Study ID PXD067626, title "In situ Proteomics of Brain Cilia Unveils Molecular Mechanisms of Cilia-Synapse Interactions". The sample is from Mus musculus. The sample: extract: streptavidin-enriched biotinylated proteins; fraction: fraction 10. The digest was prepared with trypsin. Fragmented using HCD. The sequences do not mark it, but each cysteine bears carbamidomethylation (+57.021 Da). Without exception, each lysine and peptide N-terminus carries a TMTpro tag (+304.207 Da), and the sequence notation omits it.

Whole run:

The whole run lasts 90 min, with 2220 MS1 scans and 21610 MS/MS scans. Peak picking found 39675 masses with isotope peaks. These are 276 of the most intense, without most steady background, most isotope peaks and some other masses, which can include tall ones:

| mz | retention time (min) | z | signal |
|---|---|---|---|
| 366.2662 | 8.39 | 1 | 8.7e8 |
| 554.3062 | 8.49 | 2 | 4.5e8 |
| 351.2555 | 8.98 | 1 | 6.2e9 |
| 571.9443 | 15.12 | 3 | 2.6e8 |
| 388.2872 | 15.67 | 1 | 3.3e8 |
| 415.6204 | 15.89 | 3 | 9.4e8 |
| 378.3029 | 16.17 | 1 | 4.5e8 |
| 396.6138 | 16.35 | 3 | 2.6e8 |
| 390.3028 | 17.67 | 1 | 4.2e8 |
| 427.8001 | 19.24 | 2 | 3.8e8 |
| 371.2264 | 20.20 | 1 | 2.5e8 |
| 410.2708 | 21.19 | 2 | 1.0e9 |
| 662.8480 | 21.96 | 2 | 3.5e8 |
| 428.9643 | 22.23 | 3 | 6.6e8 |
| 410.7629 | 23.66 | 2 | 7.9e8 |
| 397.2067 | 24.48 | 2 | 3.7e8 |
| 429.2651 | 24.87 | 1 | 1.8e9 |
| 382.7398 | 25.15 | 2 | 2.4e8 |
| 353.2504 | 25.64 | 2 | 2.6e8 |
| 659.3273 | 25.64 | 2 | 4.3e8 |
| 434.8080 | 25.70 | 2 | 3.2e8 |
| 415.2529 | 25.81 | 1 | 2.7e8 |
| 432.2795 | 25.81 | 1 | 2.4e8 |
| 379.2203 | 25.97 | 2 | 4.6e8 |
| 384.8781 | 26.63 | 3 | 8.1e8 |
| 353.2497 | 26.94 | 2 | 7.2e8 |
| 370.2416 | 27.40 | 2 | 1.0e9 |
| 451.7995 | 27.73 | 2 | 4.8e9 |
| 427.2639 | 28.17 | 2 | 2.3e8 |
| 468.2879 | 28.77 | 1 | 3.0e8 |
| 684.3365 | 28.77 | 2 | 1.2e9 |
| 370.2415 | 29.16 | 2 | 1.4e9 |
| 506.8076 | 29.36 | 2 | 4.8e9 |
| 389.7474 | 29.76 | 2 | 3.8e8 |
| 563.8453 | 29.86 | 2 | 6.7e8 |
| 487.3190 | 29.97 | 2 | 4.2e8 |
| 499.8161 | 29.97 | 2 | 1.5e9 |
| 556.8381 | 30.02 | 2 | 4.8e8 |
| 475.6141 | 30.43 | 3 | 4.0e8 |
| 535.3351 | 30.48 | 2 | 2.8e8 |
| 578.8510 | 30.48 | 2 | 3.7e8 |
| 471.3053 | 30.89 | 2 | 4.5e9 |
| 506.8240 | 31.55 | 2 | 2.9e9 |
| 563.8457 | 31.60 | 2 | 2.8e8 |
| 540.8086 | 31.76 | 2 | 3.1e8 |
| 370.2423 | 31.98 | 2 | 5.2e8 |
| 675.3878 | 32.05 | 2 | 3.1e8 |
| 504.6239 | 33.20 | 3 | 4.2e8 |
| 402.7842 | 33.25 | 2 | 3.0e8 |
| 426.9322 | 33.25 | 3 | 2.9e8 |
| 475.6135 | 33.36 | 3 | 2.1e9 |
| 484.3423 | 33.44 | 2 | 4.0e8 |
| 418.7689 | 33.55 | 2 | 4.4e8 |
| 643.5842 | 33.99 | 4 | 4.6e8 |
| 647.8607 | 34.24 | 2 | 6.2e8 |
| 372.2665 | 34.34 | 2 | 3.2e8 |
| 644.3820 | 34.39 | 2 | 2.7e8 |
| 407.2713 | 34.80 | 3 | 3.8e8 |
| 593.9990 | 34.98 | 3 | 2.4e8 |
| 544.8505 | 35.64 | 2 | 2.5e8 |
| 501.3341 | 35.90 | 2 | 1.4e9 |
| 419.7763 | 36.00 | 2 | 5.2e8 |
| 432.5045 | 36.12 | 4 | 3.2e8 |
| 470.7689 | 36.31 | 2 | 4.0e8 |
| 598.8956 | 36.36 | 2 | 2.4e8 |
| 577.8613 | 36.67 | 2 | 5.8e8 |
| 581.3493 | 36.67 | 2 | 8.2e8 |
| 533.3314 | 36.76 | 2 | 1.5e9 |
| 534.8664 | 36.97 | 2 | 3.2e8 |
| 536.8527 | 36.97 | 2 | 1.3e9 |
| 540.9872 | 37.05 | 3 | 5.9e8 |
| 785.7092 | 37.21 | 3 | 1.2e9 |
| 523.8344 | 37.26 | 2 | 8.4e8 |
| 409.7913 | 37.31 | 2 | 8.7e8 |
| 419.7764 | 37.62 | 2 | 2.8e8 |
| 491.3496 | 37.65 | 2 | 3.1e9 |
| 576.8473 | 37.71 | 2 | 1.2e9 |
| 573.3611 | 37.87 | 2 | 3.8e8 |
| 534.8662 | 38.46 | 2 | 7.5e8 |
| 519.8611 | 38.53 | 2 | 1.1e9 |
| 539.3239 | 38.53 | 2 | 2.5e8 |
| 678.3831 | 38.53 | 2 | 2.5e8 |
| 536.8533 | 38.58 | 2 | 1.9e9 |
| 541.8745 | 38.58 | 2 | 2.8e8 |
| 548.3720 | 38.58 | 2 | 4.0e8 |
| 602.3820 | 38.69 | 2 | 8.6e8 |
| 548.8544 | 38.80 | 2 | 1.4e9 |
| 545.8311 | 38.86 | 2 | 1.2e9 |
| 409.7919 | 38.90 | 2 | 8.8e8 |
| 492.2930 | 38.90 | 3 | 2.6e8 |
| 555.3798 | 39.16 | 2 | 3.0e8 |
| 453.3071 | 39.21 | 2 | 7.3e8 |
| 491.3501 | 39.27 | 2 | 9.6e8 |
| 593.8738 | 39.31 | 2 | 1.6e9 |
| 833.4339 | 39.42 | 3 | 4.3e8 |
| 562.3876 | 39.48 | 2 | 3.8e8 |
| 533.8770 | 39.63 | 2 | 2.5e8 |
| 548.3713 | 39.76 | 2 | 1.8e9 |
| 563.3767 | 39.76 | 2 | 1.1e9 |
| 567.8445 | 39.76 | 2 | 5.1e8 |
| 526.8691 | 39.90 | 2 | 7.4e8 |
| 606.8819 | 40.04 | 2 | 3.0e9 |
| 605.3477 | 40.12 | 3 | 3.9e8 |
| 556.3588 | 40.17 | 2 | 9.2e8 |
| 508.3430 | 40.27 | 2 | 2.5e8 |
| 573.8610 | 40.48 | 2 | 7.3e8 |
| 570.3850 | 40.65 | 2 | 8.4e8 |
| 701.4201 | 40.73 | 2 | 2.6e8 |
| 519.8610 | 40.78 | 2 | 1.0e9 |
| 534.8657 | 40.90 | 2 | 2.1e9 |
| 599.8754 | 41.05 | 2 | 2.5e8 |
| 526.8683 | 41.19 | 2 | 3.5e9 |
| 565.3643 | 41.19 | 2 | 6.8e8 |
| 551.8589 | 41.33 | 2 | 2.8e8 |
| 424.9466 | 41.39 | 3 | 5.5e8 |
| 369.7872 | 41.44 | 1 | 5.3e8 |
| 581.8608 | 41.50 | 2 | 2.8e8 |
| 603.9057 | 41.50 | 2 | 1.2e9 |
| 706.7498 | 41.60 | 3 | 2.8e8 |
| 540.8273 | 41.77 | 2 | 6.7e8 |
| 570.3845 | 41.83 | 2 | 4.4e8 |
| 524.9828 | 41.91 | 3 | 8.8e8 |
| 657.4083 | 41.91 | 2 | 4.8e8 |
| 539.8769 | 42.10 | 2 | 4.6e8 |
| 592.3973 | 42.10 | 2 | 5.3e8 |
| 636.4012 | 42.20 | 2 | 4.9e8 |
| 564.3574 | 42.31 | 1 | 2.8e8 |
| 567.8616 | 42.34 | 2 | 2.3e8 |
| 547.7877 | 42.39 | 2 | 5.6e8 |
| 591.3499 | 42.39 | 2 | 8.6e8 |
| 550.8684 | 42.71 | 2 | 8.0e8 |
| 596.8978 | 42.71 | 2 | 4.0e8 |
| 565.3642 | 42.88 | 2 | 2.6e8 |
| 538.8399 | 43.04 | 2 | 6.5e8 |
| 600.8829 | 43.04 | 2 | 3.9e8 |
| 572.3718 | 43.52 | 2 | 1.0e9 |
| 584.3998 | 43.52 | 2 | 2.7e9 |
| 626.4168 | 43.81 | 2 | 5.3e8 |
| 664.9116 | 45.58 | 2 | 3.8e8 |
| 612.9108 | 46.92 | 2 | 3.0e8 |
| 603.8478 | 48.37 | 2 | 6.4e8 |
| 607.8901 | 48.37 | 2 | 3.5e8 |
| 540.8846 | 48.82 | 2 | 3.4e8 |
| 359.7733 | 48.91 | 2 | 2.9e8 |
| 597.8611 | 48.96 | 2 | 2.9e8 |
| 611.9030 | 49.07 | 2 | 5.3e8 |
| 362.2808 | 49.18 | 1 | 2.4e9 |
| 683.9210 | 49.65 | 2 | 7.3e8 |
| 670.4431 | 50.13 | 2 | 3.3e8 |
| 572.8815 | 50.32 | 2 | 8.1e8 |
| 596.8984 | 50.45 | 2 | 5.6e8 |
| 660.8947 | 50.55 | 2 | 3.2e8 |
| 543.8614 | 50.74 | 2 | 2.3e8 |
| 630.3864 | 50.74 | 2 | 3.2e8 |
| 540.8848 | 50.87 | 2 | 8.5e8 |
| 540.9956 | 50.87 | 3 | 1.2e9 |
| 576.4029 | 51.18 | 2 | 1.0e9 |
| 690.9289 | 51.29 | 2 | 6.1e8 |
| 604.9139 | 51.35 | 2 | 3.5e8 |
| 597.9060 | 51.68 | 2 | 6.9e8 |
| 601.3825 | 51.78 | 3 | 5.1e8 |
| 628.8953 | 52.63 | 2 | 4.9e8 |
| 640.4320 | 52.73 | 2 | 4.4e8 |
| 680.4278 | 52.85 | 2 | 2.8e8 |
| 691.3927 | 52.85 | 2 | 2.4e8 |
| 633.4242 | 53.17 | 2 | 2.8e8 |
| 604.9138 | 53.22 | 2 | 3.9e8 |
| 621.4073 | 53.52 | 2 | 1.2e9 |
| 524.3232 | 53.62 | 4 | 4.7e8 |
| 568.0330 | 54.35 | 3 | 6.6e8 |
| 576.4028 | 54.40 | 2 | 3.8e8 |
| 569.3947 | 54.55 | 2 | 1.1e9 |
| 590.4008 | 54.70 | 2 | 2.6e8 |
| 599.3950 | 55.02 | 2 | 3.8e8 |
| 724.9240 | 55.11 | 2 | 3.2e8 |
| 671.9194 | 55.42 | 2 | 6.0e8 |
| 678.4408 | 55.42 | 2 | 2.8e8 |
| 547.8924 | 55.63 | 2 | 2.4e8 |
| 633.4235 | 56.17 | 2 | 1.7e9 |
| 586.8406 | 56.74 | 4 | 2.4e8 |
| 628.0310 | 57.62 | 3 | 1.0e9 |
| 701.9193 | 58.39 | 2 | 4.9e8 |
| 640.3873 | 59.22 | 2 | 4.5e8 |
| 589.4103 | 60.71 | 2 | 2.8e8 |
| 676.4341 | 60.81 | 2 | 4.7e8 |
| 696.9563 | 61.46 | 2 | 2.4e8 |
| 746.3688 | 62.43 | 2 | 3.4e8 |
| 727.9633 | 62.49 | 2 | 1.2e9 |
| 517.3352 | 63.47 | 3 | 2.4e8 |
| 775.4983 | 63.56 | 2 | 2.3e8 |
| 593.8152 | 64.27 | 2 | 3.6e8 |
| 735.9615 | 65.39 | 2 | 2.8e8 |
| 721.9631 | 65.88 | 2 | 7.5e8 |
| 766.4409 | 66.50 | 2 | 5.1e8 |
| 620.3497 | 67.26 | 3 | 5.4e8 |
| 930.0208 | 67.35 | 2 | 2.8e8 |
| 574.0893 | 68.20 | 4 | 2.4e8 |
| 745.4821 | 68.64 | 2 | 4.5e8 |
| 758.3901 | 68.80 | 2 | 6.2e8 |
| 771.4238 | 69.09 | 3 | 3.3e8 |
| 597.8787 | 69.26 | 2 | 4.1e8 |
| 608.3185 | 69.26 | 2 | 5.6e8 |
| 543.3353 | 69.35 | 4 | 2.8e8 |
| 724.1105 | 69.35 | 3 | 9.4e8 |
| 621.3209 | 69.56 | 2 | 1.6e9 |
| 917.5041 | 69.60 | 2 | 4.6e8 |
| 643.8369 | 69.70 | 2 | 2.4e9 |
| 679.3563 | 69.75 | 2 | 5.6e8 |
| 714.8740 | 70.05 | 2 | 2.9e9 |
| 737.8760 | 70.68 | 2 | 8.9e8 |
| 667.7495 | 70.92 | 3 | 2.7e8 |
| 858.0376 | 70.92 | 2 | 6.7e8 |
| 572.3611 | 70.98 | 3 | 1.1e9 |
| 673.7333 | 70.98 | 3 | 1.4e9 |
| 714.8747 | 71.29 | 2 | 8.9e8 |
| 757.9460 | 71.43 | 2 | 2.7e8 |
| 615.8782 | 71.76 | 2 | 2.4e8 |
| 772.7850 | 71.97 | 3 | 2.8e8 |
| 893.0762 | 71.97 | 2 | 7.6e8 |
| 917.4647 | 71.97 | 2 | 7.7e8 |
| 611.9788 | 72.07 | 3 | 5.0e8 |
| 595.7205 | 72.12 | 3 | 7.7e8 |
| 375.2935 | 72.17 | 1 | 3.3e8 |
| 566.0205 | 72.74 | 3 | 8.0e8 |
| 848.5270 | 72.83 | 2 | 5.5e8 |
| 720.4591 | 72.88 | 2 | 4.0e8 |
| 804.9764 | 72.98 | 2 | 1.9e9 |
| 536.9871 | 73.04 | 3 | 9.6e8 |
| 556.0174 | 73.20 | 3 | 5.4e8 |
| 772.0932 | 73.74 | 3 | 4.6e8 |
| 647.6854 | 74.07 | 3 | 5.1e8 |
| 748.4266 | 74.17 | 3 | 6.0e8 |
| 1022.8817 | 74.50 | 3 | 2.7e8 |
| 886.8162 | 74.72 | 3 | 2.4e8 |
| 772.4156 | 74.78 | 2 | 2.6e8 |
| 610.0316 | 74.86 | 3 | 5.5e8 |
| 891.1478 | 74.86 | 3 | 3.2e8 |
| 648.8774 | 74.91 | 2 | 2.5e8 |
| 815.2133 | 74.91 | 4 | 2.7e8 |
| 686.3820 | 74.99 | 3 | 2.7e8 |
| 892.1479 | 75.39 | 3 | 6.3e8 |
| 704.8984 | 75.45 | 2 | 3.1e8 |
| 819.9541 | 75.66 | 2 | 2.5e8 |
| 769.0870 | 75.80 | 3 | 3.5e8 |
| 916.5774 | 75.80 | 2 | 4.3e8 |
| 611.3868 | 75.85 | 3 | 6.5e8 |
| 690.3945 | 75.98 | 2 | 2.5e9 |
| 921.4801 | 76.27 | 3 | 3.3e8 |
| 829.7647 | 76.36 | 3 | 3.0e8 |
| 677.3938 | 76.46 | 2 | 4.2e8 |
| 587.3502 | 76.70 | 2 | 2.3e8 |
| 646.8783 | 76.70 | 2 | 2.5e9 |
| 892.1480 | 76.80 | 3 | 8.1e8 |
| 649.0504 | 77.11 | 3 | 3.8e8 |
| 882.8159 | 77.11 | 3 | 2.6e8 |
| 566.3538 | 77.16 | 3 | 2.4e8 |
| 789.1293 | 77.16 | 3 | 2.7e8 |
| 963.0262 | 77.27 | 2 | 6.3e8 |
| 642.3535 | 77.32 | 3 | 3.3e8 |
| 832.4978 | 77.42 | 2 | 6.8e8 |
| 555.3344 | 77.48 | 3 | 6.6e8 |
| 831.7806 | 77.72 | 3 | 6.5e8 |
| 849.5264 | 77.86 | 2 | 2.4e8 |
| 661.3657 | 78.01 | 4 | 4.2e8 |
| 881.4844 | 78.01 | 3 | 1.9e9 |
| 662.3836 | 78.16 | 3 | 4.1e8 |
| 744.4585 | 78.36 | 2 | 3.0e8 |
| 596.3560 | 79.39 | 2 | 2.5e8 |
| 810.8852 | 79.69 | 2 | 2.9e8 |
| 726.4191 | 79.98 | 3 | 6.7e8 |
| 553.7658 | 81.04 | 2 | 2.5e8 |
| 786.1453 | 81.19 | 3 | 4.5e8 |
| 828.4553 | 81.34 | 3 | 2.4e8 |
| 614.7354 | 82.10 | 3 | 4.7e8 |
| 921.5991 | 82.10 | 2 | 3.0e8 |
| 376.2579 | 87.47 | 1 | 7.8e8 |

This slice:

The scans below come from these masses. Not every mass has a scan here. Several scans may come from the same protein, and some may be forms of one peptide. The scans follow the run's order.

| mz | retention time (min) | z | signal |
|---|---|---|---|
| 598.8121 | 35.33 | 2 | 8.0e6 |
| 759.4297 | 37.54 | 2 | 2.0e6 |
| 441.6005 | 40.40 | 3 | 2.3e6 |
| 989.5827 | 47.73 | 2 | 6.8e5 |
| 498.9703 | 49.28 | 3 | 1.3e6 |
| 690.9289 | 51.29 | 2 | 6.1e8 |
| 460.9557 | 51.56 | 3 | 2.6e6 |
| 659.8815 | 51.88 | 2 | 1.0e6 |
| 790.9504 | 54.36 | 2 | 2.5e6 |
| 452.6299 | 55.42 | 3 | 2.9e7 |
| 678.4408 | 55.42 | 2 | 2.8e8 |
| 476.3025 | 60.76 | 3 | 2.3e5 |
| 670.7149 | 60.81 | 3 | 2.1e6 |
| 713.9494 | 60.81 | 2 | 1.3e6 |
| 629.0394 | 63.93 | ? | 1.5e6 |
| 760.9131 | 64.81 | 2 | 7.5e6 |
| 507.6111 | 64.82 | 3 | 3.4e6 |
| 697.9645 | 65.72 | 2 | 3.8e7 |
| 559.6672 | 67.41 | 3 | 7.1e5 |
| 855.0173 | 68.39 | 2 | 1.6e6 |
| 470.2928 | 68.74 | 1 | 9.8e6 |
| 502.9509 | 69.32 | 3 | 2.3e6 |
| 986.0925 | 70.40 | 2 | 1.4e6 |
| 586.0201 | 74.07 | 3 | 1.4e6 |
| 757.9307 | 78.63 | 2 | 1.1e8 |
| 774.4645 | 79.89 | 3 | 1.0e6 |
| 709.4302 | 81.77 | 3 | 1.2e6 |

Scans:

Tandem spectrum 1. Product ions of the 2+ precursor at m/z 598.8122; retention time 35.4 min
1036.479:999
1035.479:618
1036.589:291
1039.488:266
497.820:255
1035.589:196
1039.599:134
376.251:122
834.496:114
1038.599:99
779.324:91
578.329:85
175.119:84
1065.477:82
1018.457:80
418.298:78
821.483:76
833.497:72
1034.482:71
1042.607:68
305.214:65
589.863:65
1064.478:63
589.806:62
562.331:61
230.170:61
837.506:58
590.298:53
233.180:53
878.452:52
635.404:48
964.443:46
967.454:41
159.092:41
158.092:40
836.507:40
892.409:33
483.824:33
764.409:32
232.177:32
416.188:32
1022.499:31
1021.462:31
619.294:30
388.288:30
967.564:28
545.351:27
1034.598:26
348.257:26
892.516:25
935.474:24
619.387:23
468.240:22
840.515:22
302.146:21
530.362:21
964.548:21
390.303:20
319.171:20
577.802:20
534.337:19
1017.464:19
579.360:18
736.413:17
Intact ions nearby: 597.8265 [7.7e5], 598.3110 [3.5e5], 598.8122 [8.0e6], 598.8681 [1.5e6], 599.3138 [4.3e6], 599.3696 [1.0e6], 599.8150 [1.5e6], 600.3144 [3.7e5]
Rank 1: LCWNGSR
Match confidence: 90%
Source protein: Guanylate cyclase soluble subunit alpha-2 (Gucy1a2, F8VQK3)
Marked peaks: y1-NH3 = 158.092, W immonium = 159.092, y1 = 175.119, y3-NH3 = 302.146, intact tag = 305.214, y3 = 319.171, a1 = 390.303, y4-NH3 = 416.188, b1 = 418.298, b2 = 578.329, parent-H2O++ = 589.806, parent-NH3++ = 590.298, y5 = 619.294, a3 = 736.413, b3 = 764.409, y6 = 779.324, b4 = 878.452, b5 = 935.474, b6 = 1022.499

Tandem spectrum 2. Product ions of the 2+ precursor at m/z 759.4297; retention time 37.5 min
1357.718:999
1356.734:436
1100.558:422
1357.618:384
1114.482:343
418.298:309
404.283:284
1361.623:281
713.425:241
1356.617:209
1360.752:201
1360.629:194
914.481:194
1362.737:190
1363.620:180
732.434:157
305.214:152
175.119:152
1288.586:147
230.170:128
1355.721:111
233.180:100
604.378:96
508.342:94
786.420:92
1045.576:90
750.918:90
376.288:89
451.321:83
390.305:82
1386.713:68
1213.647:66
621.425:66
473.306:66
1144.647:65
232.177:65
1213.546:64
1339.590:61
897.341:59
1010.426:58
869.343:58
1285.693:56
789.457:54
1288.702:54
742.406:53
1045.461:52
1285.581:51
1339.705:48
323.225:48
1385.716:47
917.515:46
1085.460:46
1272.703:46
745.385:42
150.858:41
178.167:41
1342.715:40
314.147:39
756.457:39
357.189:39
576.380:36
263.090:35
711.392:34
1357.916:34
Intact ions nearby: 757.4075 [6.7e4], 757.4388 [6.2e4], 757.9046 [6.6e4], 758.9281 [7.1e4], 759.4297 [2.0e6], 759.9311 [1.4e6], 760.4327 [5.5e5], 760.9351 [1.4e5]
Rank 1: LWQGQQVQAR
Match confidence: 99%
Source protein: Guanylate cyclase soluble subunit alpha-2 (Gucy1a2, F8VQK3)
Marked peaks: y1 = 175.119, intact tag = 305.214, int QGQ = 314.147, y3-NH3 = 357.189, a1 = 390.305, b1 = 418.298, a2 = 576.380, b2 = 604.378, b3 = 732.434, parent-NH3++ = 750.918, y7 = 786.420, b4 = 789.457, y8 = 914.481, b5 = 917.515, b6 = 1045.576, y9 = 1100.558, b7 = 1144.647, b8 = 1272.703

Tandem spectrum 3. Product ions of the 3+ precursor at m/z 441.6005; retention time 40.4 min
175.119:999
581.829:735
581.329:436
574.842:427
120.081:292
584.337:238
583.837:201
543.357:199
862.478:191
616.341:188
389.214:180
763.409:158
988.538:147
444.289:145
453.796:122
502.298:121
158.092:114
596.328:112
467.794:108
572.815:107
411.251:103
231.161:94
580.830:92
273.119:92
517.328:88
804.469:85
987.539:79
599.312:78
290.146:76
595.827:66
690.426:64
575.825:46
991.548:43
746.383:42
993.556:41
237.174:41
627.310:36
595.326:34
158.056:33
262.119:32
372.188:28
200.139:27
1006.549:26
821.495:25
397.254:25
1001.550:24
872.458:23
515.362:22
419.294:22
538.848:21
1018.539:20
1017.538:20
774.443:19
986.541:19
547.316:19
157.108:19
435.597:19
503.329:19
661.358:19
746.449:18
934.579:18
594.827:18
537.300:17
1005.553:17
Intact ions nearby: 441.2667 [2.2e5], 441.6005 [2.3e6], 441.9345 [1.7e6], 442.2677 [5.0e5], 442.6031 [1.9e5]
Rank 1: RVFNIVDR
Match confidence: 99%
Source protein: E3 ubiquitin-protein ligase listerin (Ltn1, Q6A009)
Marked peaks: F immonium = 120.081, y1-H2O = 157.108, y1-NH3 = 158.092, y1 = 175.119, b1++ = 231.161, int FN = 262.119, y2-NH3 = 273.119, y2 = 290.146, y3-NH3 = 372.188, y3 = 389.214, b4++ = 411.251, parent-H2O+++ = 435.597, b5++ = 467.794, y4 = 502.298, b6++ = 517.328, b2-NH3 = 543.357, b7++ = 574.842, y5-NH3 = 599.312, y5 = 616.341, b3-NH3 = 690.426, y6-NH3 = 746.383, y6 = 763.409, b4-NH3 = 804.469, b4 = 821.495, y7 = 862.478, b5 = 934.579

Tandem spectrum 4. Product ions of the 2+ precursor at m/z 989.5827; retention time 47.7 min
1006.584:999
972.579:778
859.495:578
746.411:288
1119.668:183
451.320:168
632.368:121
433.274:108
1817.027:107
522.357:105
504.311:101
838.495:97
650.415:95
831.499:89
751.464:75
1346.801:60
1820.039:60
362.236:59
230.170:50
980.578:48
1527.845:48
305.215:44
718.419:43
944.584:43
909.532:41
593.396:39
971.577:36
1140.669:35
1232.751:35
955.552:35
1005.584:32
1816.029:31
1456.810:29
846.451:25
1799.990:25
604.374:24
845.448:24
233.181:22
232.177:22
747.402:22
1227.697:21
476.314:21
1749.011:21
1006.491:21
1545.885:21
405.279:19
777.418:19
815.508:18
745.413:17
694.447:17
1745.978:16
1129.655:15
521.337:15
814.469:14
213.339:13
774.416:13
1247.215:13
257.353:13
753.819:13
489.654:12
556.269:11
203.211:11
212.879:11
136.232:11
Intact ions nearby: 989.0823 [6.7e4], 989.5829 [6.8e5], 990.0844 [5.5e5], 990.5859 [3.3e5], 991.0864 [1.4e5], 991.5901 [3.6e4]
Rank 1: GAAQNIIPASTGAAK
Match confidence: 99%
Source protein: Glyceraldehyde-3-phosphate dehydrogenase (Gapdh, P16858)
Marked peaks: intact tag = 305.215, b1 = 362.236, a2 = 405.279, b2 = 433.274, y1 = 451.320, a3 = 476.314, b3 = 504.311, y2 = 522.357, y3 = 593.396, a4 = 604.374, b4 = 632.368, y4 = 650.415, a5 = 718.419, b5 = 746.411, y5 = 751.464, a6 = 831.499, y6 = 838.495, b6 = 859.495, y7 = 909.532, a7 = 944.584, b7-NH3 = 955.552, b7 = 972.579, parent-H2O++ = 980.578, y8 = 1006.584, y9 = 1119.668, b9 = 1140.669, b10 = 1227.697, y10 = 1232.751, y11 = 1346.801, b13 = 1456.810, b14 = 1527.845, y13 = 1545.885

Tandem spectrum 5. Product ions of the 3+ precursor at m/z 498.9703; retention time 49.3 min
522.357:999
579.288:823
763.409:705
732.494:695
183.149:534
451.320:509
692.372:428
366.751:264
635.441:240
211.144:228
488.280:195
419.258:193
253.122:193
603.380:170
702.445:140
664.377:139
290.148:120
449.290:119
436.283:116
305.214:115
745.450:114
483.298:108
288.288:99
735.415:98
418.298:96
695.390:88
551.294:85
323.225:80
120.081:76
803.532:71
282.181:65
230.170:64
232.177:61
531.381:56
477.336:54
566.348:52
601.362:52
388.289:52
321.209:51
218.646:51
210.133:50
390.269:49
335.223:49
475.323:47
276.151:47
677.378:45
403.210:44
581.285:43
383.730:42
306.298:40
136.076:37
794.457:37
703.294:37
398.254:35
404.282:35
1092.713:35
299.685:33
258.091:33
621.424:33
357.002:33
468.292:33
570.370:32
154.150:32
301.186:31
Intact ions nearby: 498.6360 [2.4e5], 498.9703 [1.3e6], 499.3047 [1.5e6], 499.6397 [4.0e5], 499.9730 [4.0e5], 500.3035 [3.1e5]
Rank 1: NCLAPLAK
Match confidence: 99%
Source protein: Glyceraldehyde-3-phosphate dehydrogenase (Gapdh, P16858) (or a close relative)
Marked peaks: int PL-CO = 183.149, int PL = 211.144, int LAP = 282.181, intact tag = 305.214, y4++ = 366.751, b1 = 419.258, y1 = 451.320, y2 = 522.357, a2 = 551.294, b2 = 579.288, y3 = 635.441, a3 = 664.377, b3 = 692.372, y4 = 732.494, a4 = 735.415, b4 = 763.409, y5 = 803.532

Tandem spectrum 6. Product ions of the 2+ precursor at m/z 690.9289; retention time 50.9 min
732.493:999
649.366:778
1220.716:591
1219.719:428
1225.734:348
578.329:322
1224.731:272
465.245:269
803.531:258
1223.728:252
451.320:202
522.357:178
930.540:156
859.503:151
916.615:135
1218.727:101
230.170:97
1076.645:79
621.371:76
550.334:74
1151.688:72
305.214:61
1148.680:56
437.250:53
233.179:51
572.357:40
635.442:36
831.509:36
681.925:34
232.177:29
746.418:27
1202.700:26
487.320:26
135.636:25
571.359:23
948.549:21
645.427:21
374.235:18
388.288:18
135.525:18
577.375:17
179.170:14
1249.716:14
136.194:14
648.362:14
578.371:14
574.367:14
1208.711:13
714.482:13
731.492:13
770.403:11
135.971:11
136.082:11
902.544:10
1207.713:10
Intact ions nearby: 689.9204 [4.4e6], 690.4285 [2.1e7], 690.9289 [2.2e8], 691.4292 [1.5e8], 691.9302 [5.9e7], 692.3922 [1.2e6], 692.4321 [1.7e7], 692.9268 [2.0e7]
Compared with scan 5, the neutral mass is about 114.05 Da lighter. Shared peaks include scan 5's y1, y2, y3, y4 and y5. Moved by the same mass: scan 5's b2 to 465.245 (b1 here), b3 to 578.329 (b2 here), b4 to 649.366 (b3 here).
Rank 1: CLAPLAK
Match confidence: 99%
Source protein: Glyceraldehyde-3-phosphate dehydrogenase (Gapdh, P16858) (or a close relative)
Marked peaks: intact tag = 305.214, a1 = 437.250, y1 = 451.320, b1 = 465.245, y2 = 522.357, a2 = 550.334, b2 = 578.329, a3 = 621.371, y3 = 635.442, b3 = 649.366, parent-H2O++ = 681.925, y4-H2O = 714.482, y4 = 732.493, b4 = 746.418, y5 = 803.531, a5 = 831.509, b5 = 859.503, a6 = 902.544, y6 = 916.615, b6 = 930.540

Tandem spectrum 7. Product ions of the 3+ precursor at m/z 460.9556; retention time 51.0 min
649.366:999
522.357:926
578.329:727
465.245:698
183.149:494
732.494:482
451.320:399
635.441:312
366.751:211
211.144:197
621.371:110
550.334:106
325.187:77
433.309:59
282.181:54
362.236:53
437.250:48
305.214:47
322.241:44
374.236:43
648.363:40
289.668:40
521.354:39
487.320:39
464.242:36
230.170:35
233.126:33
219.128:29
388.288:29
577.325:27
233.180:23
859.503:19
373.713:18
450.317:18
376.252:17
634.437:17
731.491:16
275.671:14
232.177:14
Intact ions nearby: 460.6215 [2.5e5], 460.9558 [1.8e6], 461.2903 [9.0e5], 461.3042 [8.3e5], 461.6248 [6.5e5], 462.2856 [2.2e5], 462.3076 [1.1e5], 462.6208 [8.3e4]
The same neutral mass as scan 6, at another charge and at about the same time. The peaks in common include that scan's b1, b2, b3, b5, y1, y2, y3 and y4.
Rank 1: CLAPLAK
Match confidence: 99%
Source protein: Glyceraldehyde-3-phosphate dehydrogenase (Gapdh, P16858) (or a close relative)
Marked peaks: int PL-CO = 183.149, int PL = 211.144, int LAP = 282.181, intact tag = 305.214, y4++ = 366.751, y1-H2O = 433.309, a1 = 437.250, y1 = 451.320, b1 = 465.245, y2 = 522.357, a2 = 550.334, b2 = 578.329, a3 = 621.371, y3 = 635.441, b3 = 649.366, y4 = 732.494, b5 = 859.503

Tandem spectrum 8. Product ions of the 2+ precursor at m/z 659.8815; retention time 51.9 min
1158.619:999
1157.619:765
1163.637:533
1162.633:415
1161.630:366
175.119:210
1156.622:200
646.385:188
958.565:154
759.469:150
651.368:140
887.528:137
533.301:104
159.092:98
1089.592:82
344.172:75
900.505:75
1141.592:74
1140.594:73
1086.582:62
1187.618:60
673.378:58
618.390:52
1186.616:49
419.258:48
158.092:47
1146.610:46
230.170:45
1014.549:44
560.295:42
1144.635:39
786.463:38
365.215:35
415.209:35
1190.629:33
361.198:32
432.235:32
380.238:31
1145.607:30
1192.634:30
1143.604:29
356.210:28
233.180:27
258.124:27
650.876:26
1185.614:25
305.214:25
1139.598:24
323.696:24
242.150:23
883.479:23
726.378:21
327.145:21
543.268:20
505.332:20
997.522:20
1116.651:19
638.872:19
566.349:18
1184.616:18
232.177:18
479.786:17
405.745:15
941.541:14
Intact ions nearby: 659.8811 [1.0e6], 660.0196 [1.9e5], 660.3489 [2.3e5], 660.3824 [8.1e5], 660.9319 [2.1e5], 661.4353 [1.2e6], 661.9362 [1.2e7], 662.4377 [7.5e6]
Rank 1: NNIIQAWR
Match confidence: 99%
Source protein: Glycine--tRNA ligase (Gars1, Q9CZD3)
Marked peaks: y1-NH3 = 158.092, W immonium = 159.092, y1 = 175.119, intact tag = 305.214, y2-NH3 = 344.172, y2 = 361.198, y3-NH3 = 415.209, b1 = 419.258, y3 = 432.235, b2 = 533.301, y4-NH3 = 543.268, y4 = 560.295, a3 = 618.390, b3 = 646.385, parent-H2O++ = 650.876, parent-NH3++ = 651.368, y5 = 673.378, b4 = 759.469, y6 = 786.463, y7-NH3 = 883.479, b5 = 887.528, y7 = 900.505, b6-NH3 = 941.541, b6 = 958.565, a7 = 1116.651, b7 = 1144.635

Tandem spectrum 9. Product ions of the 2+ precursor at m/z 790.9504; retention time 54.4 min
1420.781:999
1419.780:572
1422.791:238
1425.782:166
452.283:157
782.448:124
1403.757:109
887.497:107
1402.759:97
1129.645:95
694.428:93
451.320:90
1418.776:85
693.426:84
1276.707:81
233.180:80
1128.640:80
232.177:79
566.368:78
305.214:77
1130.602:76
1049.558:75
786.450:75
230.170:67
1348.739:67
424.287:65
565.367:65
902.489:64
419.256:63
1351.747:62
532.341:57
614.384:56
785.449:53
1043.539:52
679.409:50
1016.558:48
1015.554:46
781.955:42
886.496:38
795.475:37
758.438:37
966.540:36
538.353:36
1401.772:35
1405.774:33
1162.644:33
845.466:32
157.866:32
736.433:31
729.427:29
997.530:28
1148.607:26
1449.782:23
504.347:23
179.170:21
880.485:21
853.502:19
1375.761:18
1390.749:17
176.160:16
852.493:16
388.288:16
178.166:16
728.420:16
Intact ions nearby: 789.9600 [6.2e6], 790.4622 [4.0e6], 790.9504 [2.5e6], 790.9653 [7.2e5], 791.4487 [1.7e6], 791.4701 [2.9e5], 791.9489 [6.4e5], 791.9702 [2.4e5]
Rank 1: NLFGSGYSK
Match confidence: 99%
Source protein: Kinesin-like protein KIF1B (Kif1b, Q60575)
Marked peaks: intact tag = 305.214, b1 = 419.256, y1 = 451.320, a2 = 504.347, b2 = 532.341, y2 = 538.353, b3 = 679.409, b4 = 736.433, y4 = 758.438, y5 = 845.466, a6 = 852.493, b6 = 880.485, y6 = 902.489, a7 = 1015.554, a7 M+1 = 1016.558, b7 = 1043.539, y7 = 1049.558, y8 = 1162.644

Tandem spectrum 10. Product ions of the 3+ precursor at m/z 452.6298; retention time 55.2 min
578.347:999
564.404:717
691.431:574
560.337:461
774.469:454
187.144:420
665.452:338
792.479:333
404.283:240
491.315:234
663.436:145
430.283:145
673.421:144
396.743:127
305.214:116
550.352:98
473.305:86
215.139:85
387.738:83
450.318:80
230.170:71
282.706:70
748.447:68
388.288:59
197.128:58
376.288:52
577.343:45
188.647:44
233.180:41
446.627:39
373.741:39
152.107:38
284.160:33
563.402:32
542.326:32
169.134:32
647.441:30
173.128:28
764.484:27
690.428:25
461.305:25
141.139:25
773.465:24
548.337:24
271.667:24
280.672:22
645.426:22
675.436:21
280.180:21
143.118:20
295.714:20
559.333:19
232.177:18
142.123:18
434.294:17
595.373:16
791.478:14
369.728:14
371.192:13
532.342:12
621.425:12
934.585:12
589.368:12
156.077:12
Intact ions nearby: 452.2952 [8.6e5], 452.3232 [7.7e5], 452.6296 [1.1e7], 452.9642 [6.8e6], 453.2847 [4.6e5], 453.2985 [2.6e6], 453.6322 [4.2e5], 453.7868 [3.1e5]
Rank 1: VSSLTLK
Match confidence: 98%
Source protein: Neural cell adhesion molecule 1 (Ncam1, P13595)
Marked peaks: int LT-CO = 187.144, int LT-H2O = 197.128, int LT = 215.139, y2++ = 282.706, intact tag = 305.214, a1 = 376.288, b1 = 404.283, y1-NH3 = 434.294, parent-H2O+++ = 446.627, b2-H2O = 473.305, b2 = 491.315, a3 = 550.352, b3-H2O = 560.337, y2 = 564.404, b3 = 578.347, y3-H2O = 647.441, a4 = 663.436, y3 = 665.452, b4-H2O = 673.421, b4 = 691.431, a5 = 764.484, b5-H2O = 774.469, b5 = 792.479, y6-H2O = 934.585

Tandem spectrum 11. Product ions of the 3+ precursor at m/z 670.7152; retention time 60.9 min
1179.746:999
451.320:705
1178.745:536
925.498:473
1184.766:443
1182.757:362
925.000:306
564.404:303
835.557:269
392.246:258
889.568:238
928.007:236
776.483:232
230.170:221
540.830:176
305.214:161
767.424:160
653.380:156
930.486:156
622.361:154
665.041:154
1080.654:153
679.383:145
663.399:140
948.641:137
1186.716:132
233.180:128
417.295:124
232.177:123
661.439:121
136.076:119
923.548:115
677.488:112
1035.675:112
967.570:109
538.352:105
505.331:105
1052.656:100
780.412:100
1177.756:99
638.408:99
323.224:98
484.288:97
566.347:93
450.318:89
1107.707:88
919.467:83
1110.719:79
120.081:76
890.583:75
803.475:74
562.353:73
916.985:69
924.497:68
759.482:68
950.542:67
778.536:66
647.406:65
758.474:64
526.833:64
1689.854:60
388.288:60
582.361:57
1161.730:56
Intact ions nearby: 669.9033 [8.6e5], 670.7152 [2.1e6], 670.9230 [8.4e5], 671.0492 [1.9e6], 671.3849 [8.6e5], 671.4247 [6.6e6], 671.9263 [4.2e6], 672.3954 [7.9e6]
Rank 1: RPYVFIYNSDK
Match confidence: 99%
Source protein: Kinesin-like protein KIF1B (Kif1b, Q60575)
Marked peaks: F immonium = 120.081, Y immonium = 136.076, intact tag = 305.214, y1 = 451.320, b5++ = 484.288, b6++ = 540.830, y2 = 566.347, b7++ = 622.361, y3 = 653.380, parent-NH3+++ = 665.041, b8++ = 679.383, y4 = 767.424, b10++ = 780.412, b4-NH3 = 803.475, y5 = 930.486, b5-NH3 = 950.542, b5 = 967.570, a6 = 1052.656, b6 = 1080.654

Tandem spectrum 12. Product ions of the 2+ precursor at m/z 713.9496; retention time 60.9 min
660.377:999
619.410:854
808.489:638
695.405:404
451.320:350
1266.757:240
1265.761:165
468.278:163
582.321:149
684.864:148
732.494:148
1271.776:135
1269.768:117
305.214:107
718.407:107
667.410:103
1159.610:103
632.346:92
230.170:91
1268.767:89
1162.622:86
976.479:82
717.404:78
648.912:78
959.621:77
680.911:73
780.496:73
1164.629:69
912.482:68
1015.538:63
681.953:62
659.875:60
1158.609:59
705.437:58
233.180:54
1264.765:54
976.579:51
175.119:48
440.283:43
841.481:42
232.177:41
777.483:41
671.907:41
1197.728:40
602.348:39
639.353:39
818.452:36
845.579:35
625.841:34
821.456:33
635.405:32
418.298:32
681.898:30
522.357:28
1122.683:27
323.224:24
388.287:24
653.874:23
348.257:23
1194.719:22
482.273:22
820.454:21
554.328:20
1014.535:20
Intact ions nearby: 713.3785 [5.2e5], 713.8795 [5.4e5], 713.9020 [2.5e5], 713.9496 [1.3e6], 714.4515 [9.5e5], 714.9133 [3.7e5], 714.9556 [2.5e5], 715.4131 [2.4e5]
Rank 1: YNLLPAK
Match confidence: 99%
Source protein: 2-hydroxyacylsphingosine 1-beta-galactosyltransferase (Ugt8, Q64676)
Marked peaks: intact tag = 305.214, a1 = 440.283, y1 = 451.320, b1 = 468.278, y2 = 522.357, a2 = 554.328, b2 = 582.321, y3 = 619.410, a3 = 667.410, b3 = 695.405, parent-NH3++ = 705.437, y4 = 732.494, a4 = 780.496, b4 = 808.489, y5 = 845.579, y6 = 959.621, b6 = 976.579

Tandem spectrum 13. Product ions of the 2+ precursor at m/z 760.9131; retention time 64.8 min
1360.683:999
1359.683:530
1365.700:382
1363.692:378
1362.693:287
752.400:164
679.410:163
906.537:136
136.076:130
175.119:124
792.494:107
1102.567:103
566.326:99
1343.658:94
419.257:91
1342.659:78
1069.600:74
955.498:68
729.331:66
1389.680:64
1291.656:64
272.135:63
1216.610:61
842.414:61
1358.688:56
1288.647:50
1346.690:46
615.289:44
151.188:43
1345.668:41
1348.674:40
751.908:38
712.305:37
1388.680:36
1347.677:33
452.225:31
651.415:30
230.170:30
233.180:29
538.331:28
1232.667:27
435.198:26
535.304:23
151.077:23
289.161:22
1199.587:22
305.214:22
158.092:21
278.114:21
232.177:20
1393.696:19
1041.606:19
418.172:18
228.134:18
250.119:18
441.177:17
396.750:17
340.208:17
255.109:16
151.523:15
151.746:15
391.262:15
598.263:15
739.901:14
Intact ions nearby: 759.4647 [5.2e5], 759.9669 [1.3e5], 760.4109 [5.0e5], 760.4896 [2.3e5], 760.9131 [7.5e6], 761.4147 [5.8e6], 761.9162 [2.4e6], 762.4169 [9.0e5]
Rank 1: NFLINYYNR
Match confidence: 99%
Source protein: Sorting nexin-5 (Snx5, Q9D8U8)
Marked peaks: Y immonium = 136.076, y1-NH3 = 158.092, y1 = 175.119, y2-NH3 = 272.135, y2 = 289.161, intact tag = 305.214, a1 = 391.262, b1 = 419.257, y3-NH3 = 435.198, int NYY = 441.177, y3 = 452.225, a2 = 538.331, b2 = 566.326, y4-NH3 = 598.263, y4 = 615.289, a3 = 651.415, b3 = 679.410, y5-NH3 = 712.305, y5 = 729.331, parent-H2O++ = 751.908, parent-NH3++ = 752.400, b4 = 792.494, y6 = 842.414, b5 = 906.537, y7 = 955.498, a6 = 1041.606, b6 = 1069.600, y8 = 1102.567, b7 = 1232.667

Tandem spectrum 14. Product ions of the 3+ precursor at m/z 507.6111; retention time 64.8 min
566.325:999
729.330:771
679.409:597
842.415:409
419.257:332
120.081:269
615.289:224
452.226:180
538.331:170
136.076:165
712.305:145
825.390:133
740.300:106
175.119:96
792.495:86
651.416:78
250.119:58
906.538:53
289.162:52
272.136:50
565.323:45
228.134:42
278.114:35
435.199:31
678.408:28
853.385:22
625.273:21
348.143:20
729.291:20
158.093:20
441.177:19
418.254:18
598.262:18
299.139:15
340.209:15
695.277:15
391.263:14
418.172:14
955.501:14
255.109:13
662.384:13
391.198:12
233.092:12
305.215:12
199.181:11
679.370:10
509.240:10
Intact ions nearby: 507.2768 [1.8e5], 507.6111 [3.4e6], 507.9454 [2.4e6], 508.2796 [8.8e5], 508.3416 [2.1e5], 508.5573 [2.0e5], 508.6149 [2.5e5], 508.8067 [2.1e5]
Same neutral mass as scan 13, at another charge and at about the same time. Shared peaks include scan 13's b5, y1, y2, y3, y4, y5, y6 and y7.
Rank 1: NFLINYYNR
Match confidence: 99%
Source protein: Sorting nexin-5 (Snx5, Q9D8U8)
Marked peaks: F immonium = 120.081, Y immonium = 136.076, y1-NH3 = 158.093, y1 = 175.119, int IN = 228.134, int NY-CO = 250.119, y2-NH3 = 272.136, int NY = 278.114, y2 = 289.162, intact tag = 305.215, int INY = 391.198, a1 = 391.263, b1 = 419.257, y3-NH3 = 435.199, int NYY = 441.177, y3 = 452.226, a2 = 538.331, b2 = 566.325, y4-NH3 = 598.262, y4 = 615.289, a3 = 651.416, b3-NH3 = 662.384, b3 = 679.409, y5-NH3 = 712.305, y5 = 729.330, b4 = 792.495, y6-NH3 = 825.390, y6 = 842.415, b5 = 906.538, y7 = 955.501

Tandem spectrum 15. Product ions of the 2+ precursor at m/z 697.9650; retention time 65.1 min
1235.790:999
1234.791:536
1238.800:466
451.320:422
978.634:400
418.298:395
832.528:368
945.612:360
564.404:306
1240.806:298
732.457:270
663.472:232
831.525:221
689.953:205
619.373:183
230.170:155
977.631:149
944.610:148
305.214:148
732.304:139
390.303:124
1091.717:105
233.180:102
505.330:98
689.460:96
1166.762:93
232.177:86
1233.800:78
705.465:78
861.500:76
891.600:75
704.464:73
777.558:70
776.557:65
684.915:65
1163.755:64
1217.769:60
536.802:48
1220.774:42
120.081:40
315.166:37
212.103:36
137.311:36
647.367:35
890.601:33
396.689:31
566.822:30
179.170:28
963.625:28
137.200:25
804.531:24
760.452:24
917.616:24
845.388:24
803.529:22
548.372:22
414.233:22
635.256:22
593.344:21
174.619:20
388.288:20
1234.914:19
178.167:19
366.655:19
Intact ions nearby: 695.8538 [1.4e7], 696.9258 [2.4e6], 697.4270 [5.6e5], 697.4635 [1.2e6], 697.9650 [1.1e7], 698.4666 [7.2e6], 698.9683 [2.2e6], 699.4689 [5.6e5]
Rank 1: ISNIVIK
Match confidence: 99%
Source protein: GPI-anchor transamidase component PIGS (Pigs, Q6PD26)
Marked peaks: intact tag = 305.214, int SNI = 315.166, a1 = 390.303, int SNIV = 414.233, b1 = 418.298, y1 = 451.320, b2 = 505.330, y2 = 564.404, b3 = 619.373, y3 = 663.472, a4 = 704.464, b4 = 732.457, y4 = 776.557, a5 = 803.529, b5 = 831.525, y5 = 890.601, b6 = 944.610, y6 = 977.631

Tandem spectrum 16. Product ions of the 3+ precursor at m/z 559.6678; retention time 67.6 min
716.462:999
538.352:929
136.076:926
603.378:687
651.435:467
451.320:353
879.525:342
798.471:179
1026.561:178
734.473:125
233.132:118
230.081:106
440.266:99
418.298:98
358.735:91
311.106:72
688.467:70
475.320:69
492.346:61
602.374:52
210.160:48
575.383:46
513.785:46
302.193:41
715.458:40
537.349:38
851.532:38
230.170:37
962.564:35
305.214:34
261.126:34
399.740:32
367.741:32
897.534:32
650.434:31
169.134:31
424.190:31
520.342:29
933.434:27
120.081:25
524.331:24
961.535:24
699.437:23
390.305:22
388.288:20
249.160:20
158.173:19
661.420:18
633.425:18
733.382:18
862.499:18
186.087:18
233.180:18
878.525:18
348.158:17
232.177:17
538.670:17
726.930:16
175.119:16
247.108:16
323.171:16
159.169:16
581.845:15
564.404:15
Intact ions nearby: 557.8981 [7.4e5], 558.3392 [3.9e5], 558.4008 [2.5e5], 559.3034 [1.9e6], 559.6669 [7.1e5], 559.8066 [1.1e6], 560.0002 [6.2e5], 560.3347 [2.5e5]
Rank 1: IGQLYM[Oxidation]ISK
Match confidence: 99%
Source protein: Cytoplasmic phosphatidylinositol transfer protein 1 (Pitpnc1, Q8K4R4)
Marked peaks: Y immonium = 136.076, int GQ = 186.087, int M[Oxidation]I-CO = 233.132, int M[Oxidation]I = 261.126, intact tag = 305.214, int YM[Oxidation] = 311.106, int M[Oxidation]IS = 348.158, y4-CH4SO++ = 367.741, a1 = 390.305, y4++ = 399.740, b1 = 418.298, int LYM[Oxidation] = 424.190, y1 = 451.320, b2 = 475.320, y2-H2O = 520.342, y2 = 538.352, a3 = 575.383, b3 = 603.378, y3-H2O = 633.425, y3 = 651.435, a4 = 688.467, b4-NH3 = 699.437, b4 = 716.462, y4-CH4SO = 734.473, y4 = 798.471, a5 = 851.532, b5-NH3 = 862.499, b5 = 879.525, y5-CH4SO = 897.534, y5 = 961.535, b6-CH4SO = 962.564, b6 = 1026.561

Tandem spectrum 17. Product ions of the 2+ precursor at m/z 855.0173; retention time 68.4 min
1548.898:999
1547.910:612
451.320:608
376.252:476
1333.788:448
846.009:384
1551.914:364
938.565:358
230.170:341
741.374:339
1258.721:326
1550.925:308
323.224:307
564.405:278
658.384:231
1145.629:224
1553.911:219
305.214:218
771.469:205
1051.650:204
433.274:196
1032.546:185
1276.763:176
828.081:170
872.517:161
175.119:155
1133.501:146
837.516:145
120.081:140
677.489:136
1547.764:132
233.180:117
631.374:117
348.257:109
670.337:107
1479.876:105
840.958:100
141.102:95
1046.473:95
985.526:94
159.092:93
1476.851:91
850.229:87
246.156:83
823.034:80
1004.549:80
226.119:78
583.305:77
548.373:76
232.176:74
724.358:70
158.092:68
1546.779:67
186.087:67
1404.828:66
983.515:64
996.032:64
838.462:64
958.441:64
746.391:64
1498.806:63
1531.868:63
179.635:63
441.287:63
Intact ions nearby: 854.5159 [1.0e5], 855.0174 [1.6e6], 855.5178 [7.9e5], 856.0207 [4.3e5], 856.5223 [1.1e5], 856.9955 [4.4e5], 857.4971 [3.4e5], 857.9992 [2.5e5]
Rank 1: AGPQLTCILK
Match confidence: 99%
Source protein: Protein DENND6B (Dennd6b, Q9D9V7)
Marked peaks: int PQ = 226.119, intact tag = 305.214, a1 = 348.257, b1 = 376.252, b2 = 433.274, y1 = 451.320, y2 = 564.405, b4 = 658.384, y3 = 677.489, b5 = 771.469, y4 = 837.516, parent-H2O++ = 846.009, b6 = 872.517, y5 = 938.565, a7 = 1004.549, b7 = 1032.546, y6 = 1051.650, b8 = 1145.629, b9 = 1258.721, y8 = 1276.763, y9 = 1333.788

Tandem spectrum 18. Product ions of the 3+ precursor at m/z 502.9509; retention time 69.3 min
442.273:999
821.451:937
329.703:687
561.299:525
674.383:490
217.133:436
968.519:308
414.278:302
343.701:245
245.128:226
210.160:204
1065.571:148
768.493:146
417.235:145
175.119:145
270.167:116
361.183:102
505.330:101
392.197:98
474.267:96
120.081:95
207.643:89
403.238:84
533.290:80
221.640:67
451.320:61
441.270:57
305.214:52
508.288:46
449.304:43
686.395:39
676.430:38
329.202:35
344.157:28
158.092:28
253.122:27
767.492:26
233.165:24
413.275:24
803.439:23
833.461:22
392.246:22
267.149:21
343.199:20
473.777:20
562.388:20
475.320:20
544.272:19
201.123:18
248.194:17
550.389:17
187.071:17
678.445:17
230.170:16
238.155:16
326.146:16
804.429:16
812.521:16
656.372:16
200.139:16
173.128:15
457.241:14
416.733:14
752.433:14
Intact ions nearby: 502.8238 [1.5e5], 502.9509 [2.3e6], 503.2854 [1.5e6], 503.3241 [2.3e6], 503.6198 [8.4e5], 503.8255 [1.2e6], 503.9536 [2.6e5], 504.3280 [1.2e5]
Rank 1: HPFFLSLGER
Match confidence: 99%
Source protein: Cyclin-dependent kinase 16 (Cdk16, Q04735)
Marked peaks: F immonium = 120.081, y1-NH3 = 158.092, int LS-CO = 173.128, y1 = 175.119, int GE = 187.071, int LS = 201.123, int PF-CO = 217.133, b1++ = 221.640, int PF = 245.128, b2++ = 270.167, intact tag = 305.214, b3++ = 343.701, y3-NH3 = 344.157, y3 = 361.183, int PFF = 392.197, a1 = 414.278, b4++ = 417.235, b1 = 442.273, y4-NH3 = 457.241, b5++ = 473.777, y4 = 474.267, b6-H2O++ = 508.288, y9++ = 533.290, y5-NH3 = 544.272, y5 = 561.299, y6-H2O = 656.372, y6 = 674.383, b3 = 686.395, y7-H2O = 803.439, y7-NH3 = 804.429, y7 = 821.451, b4 = 833.461, y8 = 968.519, y9 = 1065.571

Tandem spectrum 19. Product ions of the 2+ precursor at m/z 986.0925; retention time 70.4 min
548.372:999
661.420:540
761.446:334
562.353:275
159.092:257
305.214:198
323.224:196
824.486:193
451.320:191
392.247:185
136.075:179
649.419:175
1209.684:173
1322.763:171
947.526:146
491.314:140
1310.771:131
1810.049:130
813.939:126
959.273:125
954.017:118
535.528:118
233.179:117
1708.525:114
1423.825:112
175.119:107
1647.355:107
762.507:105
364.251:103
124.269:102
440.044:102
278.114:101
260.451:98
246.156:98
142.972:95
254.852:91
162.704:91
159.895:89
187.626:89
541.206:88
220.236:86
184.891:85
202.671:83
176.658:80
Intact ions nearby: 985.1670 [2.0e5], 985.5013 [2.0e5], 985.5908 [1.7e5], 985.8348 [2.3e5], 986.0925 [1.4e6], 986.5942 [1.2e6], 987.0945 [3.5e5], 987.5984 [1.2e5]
Rank 1: SVAVYGTLNLTPK
Match confidence: 99%
Source protein: Asparagine--tRNA ligase, cytoplasmic (Nars1, Q8BP47)
Marked peaks: Y immonium = 136.075, intact tag = 305.214, a1 = 364.251, b1 = 392.247, y1 = 451.320, b2 = 491.314, y2 = 548.372, b3 = 562.353, y3 = 649.419, b4 = 661.420, y4 = 762.507, b5 = 824.486, b9 = 1209.684, y9 = 1310.771, b10 = 1322.763, b11 = 1423.825

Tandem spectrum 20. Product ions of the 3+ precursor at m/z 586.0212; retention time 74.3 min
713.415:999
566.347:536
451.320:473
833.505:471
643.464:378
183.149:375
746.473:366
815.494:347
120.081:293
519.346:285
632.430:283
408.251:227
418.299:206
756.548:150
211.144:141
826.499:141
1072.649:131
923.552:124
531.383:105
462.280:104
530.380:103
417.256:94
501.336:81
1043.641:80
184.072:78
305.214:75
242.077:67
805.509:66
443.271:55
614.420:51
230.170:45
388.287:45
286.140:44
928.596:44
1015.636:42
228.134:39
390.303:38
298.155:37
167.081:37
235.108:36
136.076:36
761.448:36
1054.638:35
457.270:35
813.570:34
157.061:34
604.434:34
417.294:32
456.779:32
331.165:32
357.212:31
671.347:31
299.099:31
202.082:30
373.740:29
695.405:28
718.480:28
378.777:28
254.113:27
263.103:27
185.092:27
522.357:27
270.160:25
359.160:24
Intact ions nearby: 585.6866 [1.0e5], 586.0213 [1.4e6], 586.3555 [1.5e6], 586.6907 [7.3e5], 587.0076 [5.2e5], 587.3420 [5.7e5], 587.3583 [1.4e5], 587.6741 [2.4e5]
Rank 1: LTLNSPIFDK
Match confidence: 99%
Source protein: Cyclin-dependent kinase 16 (Cdk16, Q04735)
Marked peaks: F immonium = 120.081, int SP-H2O = 167.081, int PI-CO = 183.149, int NS-H2O = 184.072, int SP = 185.092, int NS = 202.082, int PI = 211.144, int LN = 228.134, int FD-CO = 235.108, int FD = 263.103, intact tag = 305.214, y3++ = 357.212, a1 = 390.303, b1 = 418.299, y1 = 451.320, y5++ = 462.280, b2-H2O = 501.336, b2 = 519.346, y2 = 566.347, a3 = 604.434, b3-H2O = 614.420, b3 = 632.430, y3-H2O = 695.405, y3 = 713.415, a4 = 718.480, b4 = 746.473, a5 = 805.509, b5-H2O = 815.494, y4 = 826.499, b5 = 833.505, y5 = 923.552, b7 = 1043.641

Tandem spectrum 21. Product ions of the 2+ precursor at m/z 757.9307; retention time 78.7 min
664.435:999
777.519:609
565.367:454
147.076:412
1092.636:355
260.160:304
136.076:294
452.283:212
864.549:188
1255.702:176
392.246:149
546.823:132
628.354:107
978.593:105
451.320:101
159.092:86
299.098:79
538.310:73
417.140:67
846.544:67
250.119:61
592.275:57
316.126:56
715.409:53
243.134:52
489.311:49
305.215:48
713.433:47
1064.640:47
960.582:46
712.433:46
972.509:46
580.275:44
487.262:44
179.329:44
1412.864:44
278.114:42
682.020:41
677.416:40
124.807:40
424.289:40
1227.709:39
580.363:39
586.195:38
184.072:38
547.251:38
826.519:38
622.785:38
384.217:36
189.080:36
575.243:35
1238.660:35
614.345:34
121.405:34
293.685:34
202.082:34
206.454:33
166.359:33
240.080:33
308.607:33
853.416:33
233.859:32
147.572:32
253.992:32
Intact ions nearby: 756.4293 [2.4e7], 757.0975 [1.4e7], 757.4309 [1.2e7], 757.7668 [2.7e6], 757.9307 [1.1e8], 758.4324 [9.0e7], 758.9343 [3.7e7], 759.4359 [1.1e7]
Rank 1: FIVLSNNYLQ
Match confidence: 99%
Source protein: Neural cell adhesion molecule 1 (Ncam1, P13595)
Marked peaks: Y immonium = 136.076, y1 = 147.076, int SN-H2O = 184.072, int SN = 202.082, y2-NH3 = 243.134, int NY-CO = 250.119, y2 = 260.160, int NY = 278.114, intact tag = 305.215, int SNN = 316.126, a1 = 424.289, b1 = 452.283, b2 = 565.367, b3 = 664.435, b4 = 777.519, b5-H2O = 846.544, b5 = 864.549, b6-H2O = 960.582, b6 = 978.593, a7 = 1064.640, b7 = 1092.636, a8 = 1227.709, b8 = 1255.702

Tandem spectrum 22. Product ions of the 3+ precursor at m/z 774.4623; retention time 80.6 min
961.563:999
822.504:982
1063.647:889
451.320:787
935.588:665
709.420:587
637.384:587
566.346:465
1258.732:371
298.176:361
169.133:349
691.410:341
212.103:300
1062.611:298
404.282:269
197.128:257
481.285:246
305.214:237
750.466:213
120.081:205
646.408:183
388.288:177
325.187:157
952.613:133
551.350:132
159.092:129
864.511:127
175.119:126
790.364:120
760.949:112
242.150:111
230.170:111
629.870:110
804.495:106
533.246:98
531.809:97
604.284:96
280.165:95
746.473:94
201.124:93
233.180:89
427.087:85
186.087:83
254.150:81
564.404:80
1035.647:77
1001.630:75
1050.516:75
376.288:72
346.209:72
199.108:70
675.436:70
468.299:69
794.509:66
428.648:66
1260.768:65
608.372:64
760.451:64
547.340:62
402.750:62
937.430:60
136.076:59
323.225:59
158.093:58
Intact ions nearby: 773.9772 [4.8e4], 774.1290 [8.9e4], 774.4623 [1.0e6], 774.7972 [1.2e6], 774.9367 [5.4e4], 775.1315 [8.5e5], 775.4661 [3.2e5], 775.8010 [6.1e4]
Rank 1: VFGTLLQPVTPNLADK
Match confidence: 99%
Source protein: Methionine--tRNA ligase, mitochondrial (Mars2, Q499X9)
Marked peaks: F immonium = 120.081, int PV-CO = 169.133, int PV = 197.128, int TP = 199.108, int VT = 201.124, int PN = 212.103, int LQ = 242.150, int PVT-H2O = 280.165, int PVT = 298.176, intact tag = 305.214, int QPV = 325.187, a1 = 376.288, b1 = 404.282, y1 = 451.320, y6++ = 481.285, y7++ = 531.809, b2 = 551.350, y2 = 566.346, b3 = 608.372, y9++ = 629.870, y3 = 637.384, b4-H2O = 691.410, b4 = 709.420, y4 = 750.466, a5 = 794.509, b5-H2O = 804.495, b5 = 822.504, y5 = 864.511, b6 = 935.588, y6 = 961.563, a7 = 1035.647, y7 = 1062.611, b7 = 1063.647, y9 = 1258.732

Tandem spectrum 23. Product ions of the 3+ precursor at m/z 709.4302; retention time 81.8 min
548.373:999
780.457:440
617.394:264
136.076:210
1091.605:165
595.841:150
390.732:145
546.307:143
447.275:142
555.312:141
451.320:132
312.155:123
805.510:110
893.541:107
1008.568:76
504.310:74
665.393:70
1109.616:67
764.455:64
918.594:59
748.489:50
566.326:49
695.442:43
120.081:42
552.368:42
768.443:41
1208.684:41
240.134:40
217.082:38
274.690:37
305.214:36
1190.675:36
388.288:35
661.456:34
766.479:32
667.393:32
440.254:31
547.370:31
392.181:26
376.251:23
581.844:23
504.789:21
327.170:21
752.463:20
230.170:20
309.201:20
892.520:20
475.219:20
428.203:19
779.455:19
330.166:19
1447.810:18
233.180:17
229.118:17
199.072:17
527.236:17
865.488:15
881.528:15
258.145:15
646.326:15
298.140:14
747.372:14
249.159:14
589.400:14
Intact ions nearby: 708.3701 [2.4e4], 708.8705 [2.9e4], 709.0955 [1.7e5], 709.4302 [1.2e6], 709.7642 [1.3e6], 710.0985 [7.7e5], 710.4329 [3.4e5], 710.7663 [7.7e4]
Rank 1: AQLYIDTVIGSLPK
Match confidence: 99%
Source protein: Protein DENND6B (Dennd6b, Q9D9V7)
Marked peaks: Y immonium = 136.076, int DT-H2O = 199.072, int DT = 217.082, int ID = 229.118, int IGS-H2O = 240.134, int IGS = 258.145, y2++ = 274.690, intact tag = 305.214, int IDT-H2O = 312.155, int IDT = 330.166, b1 = 376.251, int YID = 392.181, y1 = 451.320, b2 = 504.310, y2 = 548.373, a3 = 589.400, b3 = 617.394, y3 = 661.456, y4 = 748.489, a4 = 752.463, b4 = 780.457, y5 = 805.510, b5 = 893.541, y6 = 918.594, b6 = 1008.568, b7-H2O = 1091.605, b7 = 1109.616, b8-H2O = 1190.675, b8 = 1208.684, b11-H2O = 1447.810

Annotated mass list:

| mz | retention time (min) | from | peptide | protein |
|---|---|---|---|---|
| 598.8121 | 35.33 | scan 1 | LCWNGSR | Gucy1a2 |
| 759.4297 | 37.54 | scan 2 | LWQGQQVQAR | Gucy1a2 |
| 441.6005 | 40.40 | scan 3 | RVFNIVDR | Ltn1 |
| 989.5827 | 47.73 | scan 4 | GAAQNIIPASTGAAK | Gapdh |
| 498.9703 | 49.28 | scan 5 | NCLAPLAK | Gapdh (or a close relative) |
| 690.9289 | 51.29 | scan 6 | CLAPLAK | Gapdh (or a close relative) |
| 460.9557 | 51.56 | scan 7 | CLAPLAK | Gapdh (or a close relative) |
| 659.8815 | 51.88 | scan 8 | NNIIQAWR | Gars1 |
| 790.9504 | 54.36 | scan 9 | NLFGSGYSK | Kif1b |
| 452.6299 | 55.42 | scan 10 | VSSLTLK | Ncam1 |
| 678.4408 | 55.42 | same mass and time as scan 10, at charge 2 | VSSLTLK | Ncam1 |
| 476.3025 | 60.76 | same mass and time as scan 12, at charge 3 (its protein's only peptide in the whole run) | YNLLPAK | Ugt8 (rests on one peptide) |
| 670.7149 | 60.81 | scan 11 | RPYVFIYNSDK | Kif1b |
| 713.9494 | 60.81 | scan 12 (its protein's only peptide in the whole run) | YNLLPAK | Ugt8 (rests on one peptide) |
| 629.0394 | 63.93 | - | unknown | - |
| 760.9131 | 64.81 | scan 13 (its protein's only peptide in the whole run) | NFLINYYNR | Snx5 (rests on one peptide) |
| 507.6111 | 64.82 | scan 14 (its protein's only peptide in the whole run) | NFLINYYNR | Snx5 (rests on one peptide) |
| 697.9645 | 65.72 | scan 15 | ISNIVIK | Pigs |
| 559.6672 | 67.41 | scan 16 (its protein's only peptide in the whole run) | IGQLYM[Oxidation]ISK | Pitpnc1 (rests on one peptide) |
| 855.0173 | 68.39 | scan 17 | AGPQLTCILK | Dennd6b |
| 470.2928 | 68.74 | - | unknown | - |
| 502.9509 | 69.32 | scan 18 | HPFFLSLGER | Cdk16 |
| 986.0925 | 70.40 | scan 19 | SVAVYGTLNLTPK | Nars1 |
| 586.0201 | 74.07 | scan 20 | LTLNSPIFDK | Cdk16 |
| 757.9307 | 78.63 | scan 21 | FIVLSNNYLQ | Ncam1 |
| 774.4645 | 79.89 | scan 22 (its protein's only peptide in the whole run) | VFGTLLQPVTPNLADK | Mars2 (rests on one peptide) |
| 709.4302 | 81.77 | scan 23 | AQLYIDTVIGSLPK | Dennd6b |

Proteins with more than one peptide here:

- Scans 1 and 2: 2 peptides of Guanylate cyclase soluble subunit alpha-2 (Gucy1a2, F8VQK3). These scans cover residues 34-40 and 504-513 of its 730 residues.
- Scans 4, 5, 6 and 7: 3 peptides of Glyceraldehyde-3-phosphate dehydrogenase (Gapdh, P16858). These scans cover residues 153-160 and 199-213 of its 333 residues. 2 of the peptides could also come from a close relative.
- Scans 9 and 11: 2 peptides of Kinesin-like protein KIF1B (Kif1b, Q60575). These scans cover residues 1423-1431 and 1727-1737 of its 1816 residues.
- Scans 10 and 21: 2 peptides of Neural cell adhesion molecule 1 (Ncam1, P13595). These scans cover residues 166-175 and 368-374 of its 1115 residues.
- Scans 17 and 23: 2 peptides of Protein DENND6B (Dennd6b, Q9D9V7). These scans cover residues 469-478 and 563-576 of its 585 residues.
- Scans 18 and 20: 2 peptides of Cyclin-dependent kinase 16 (Cdk16, Q04735). These scans cover residues 134-143 and 443-452 of its 496 residues.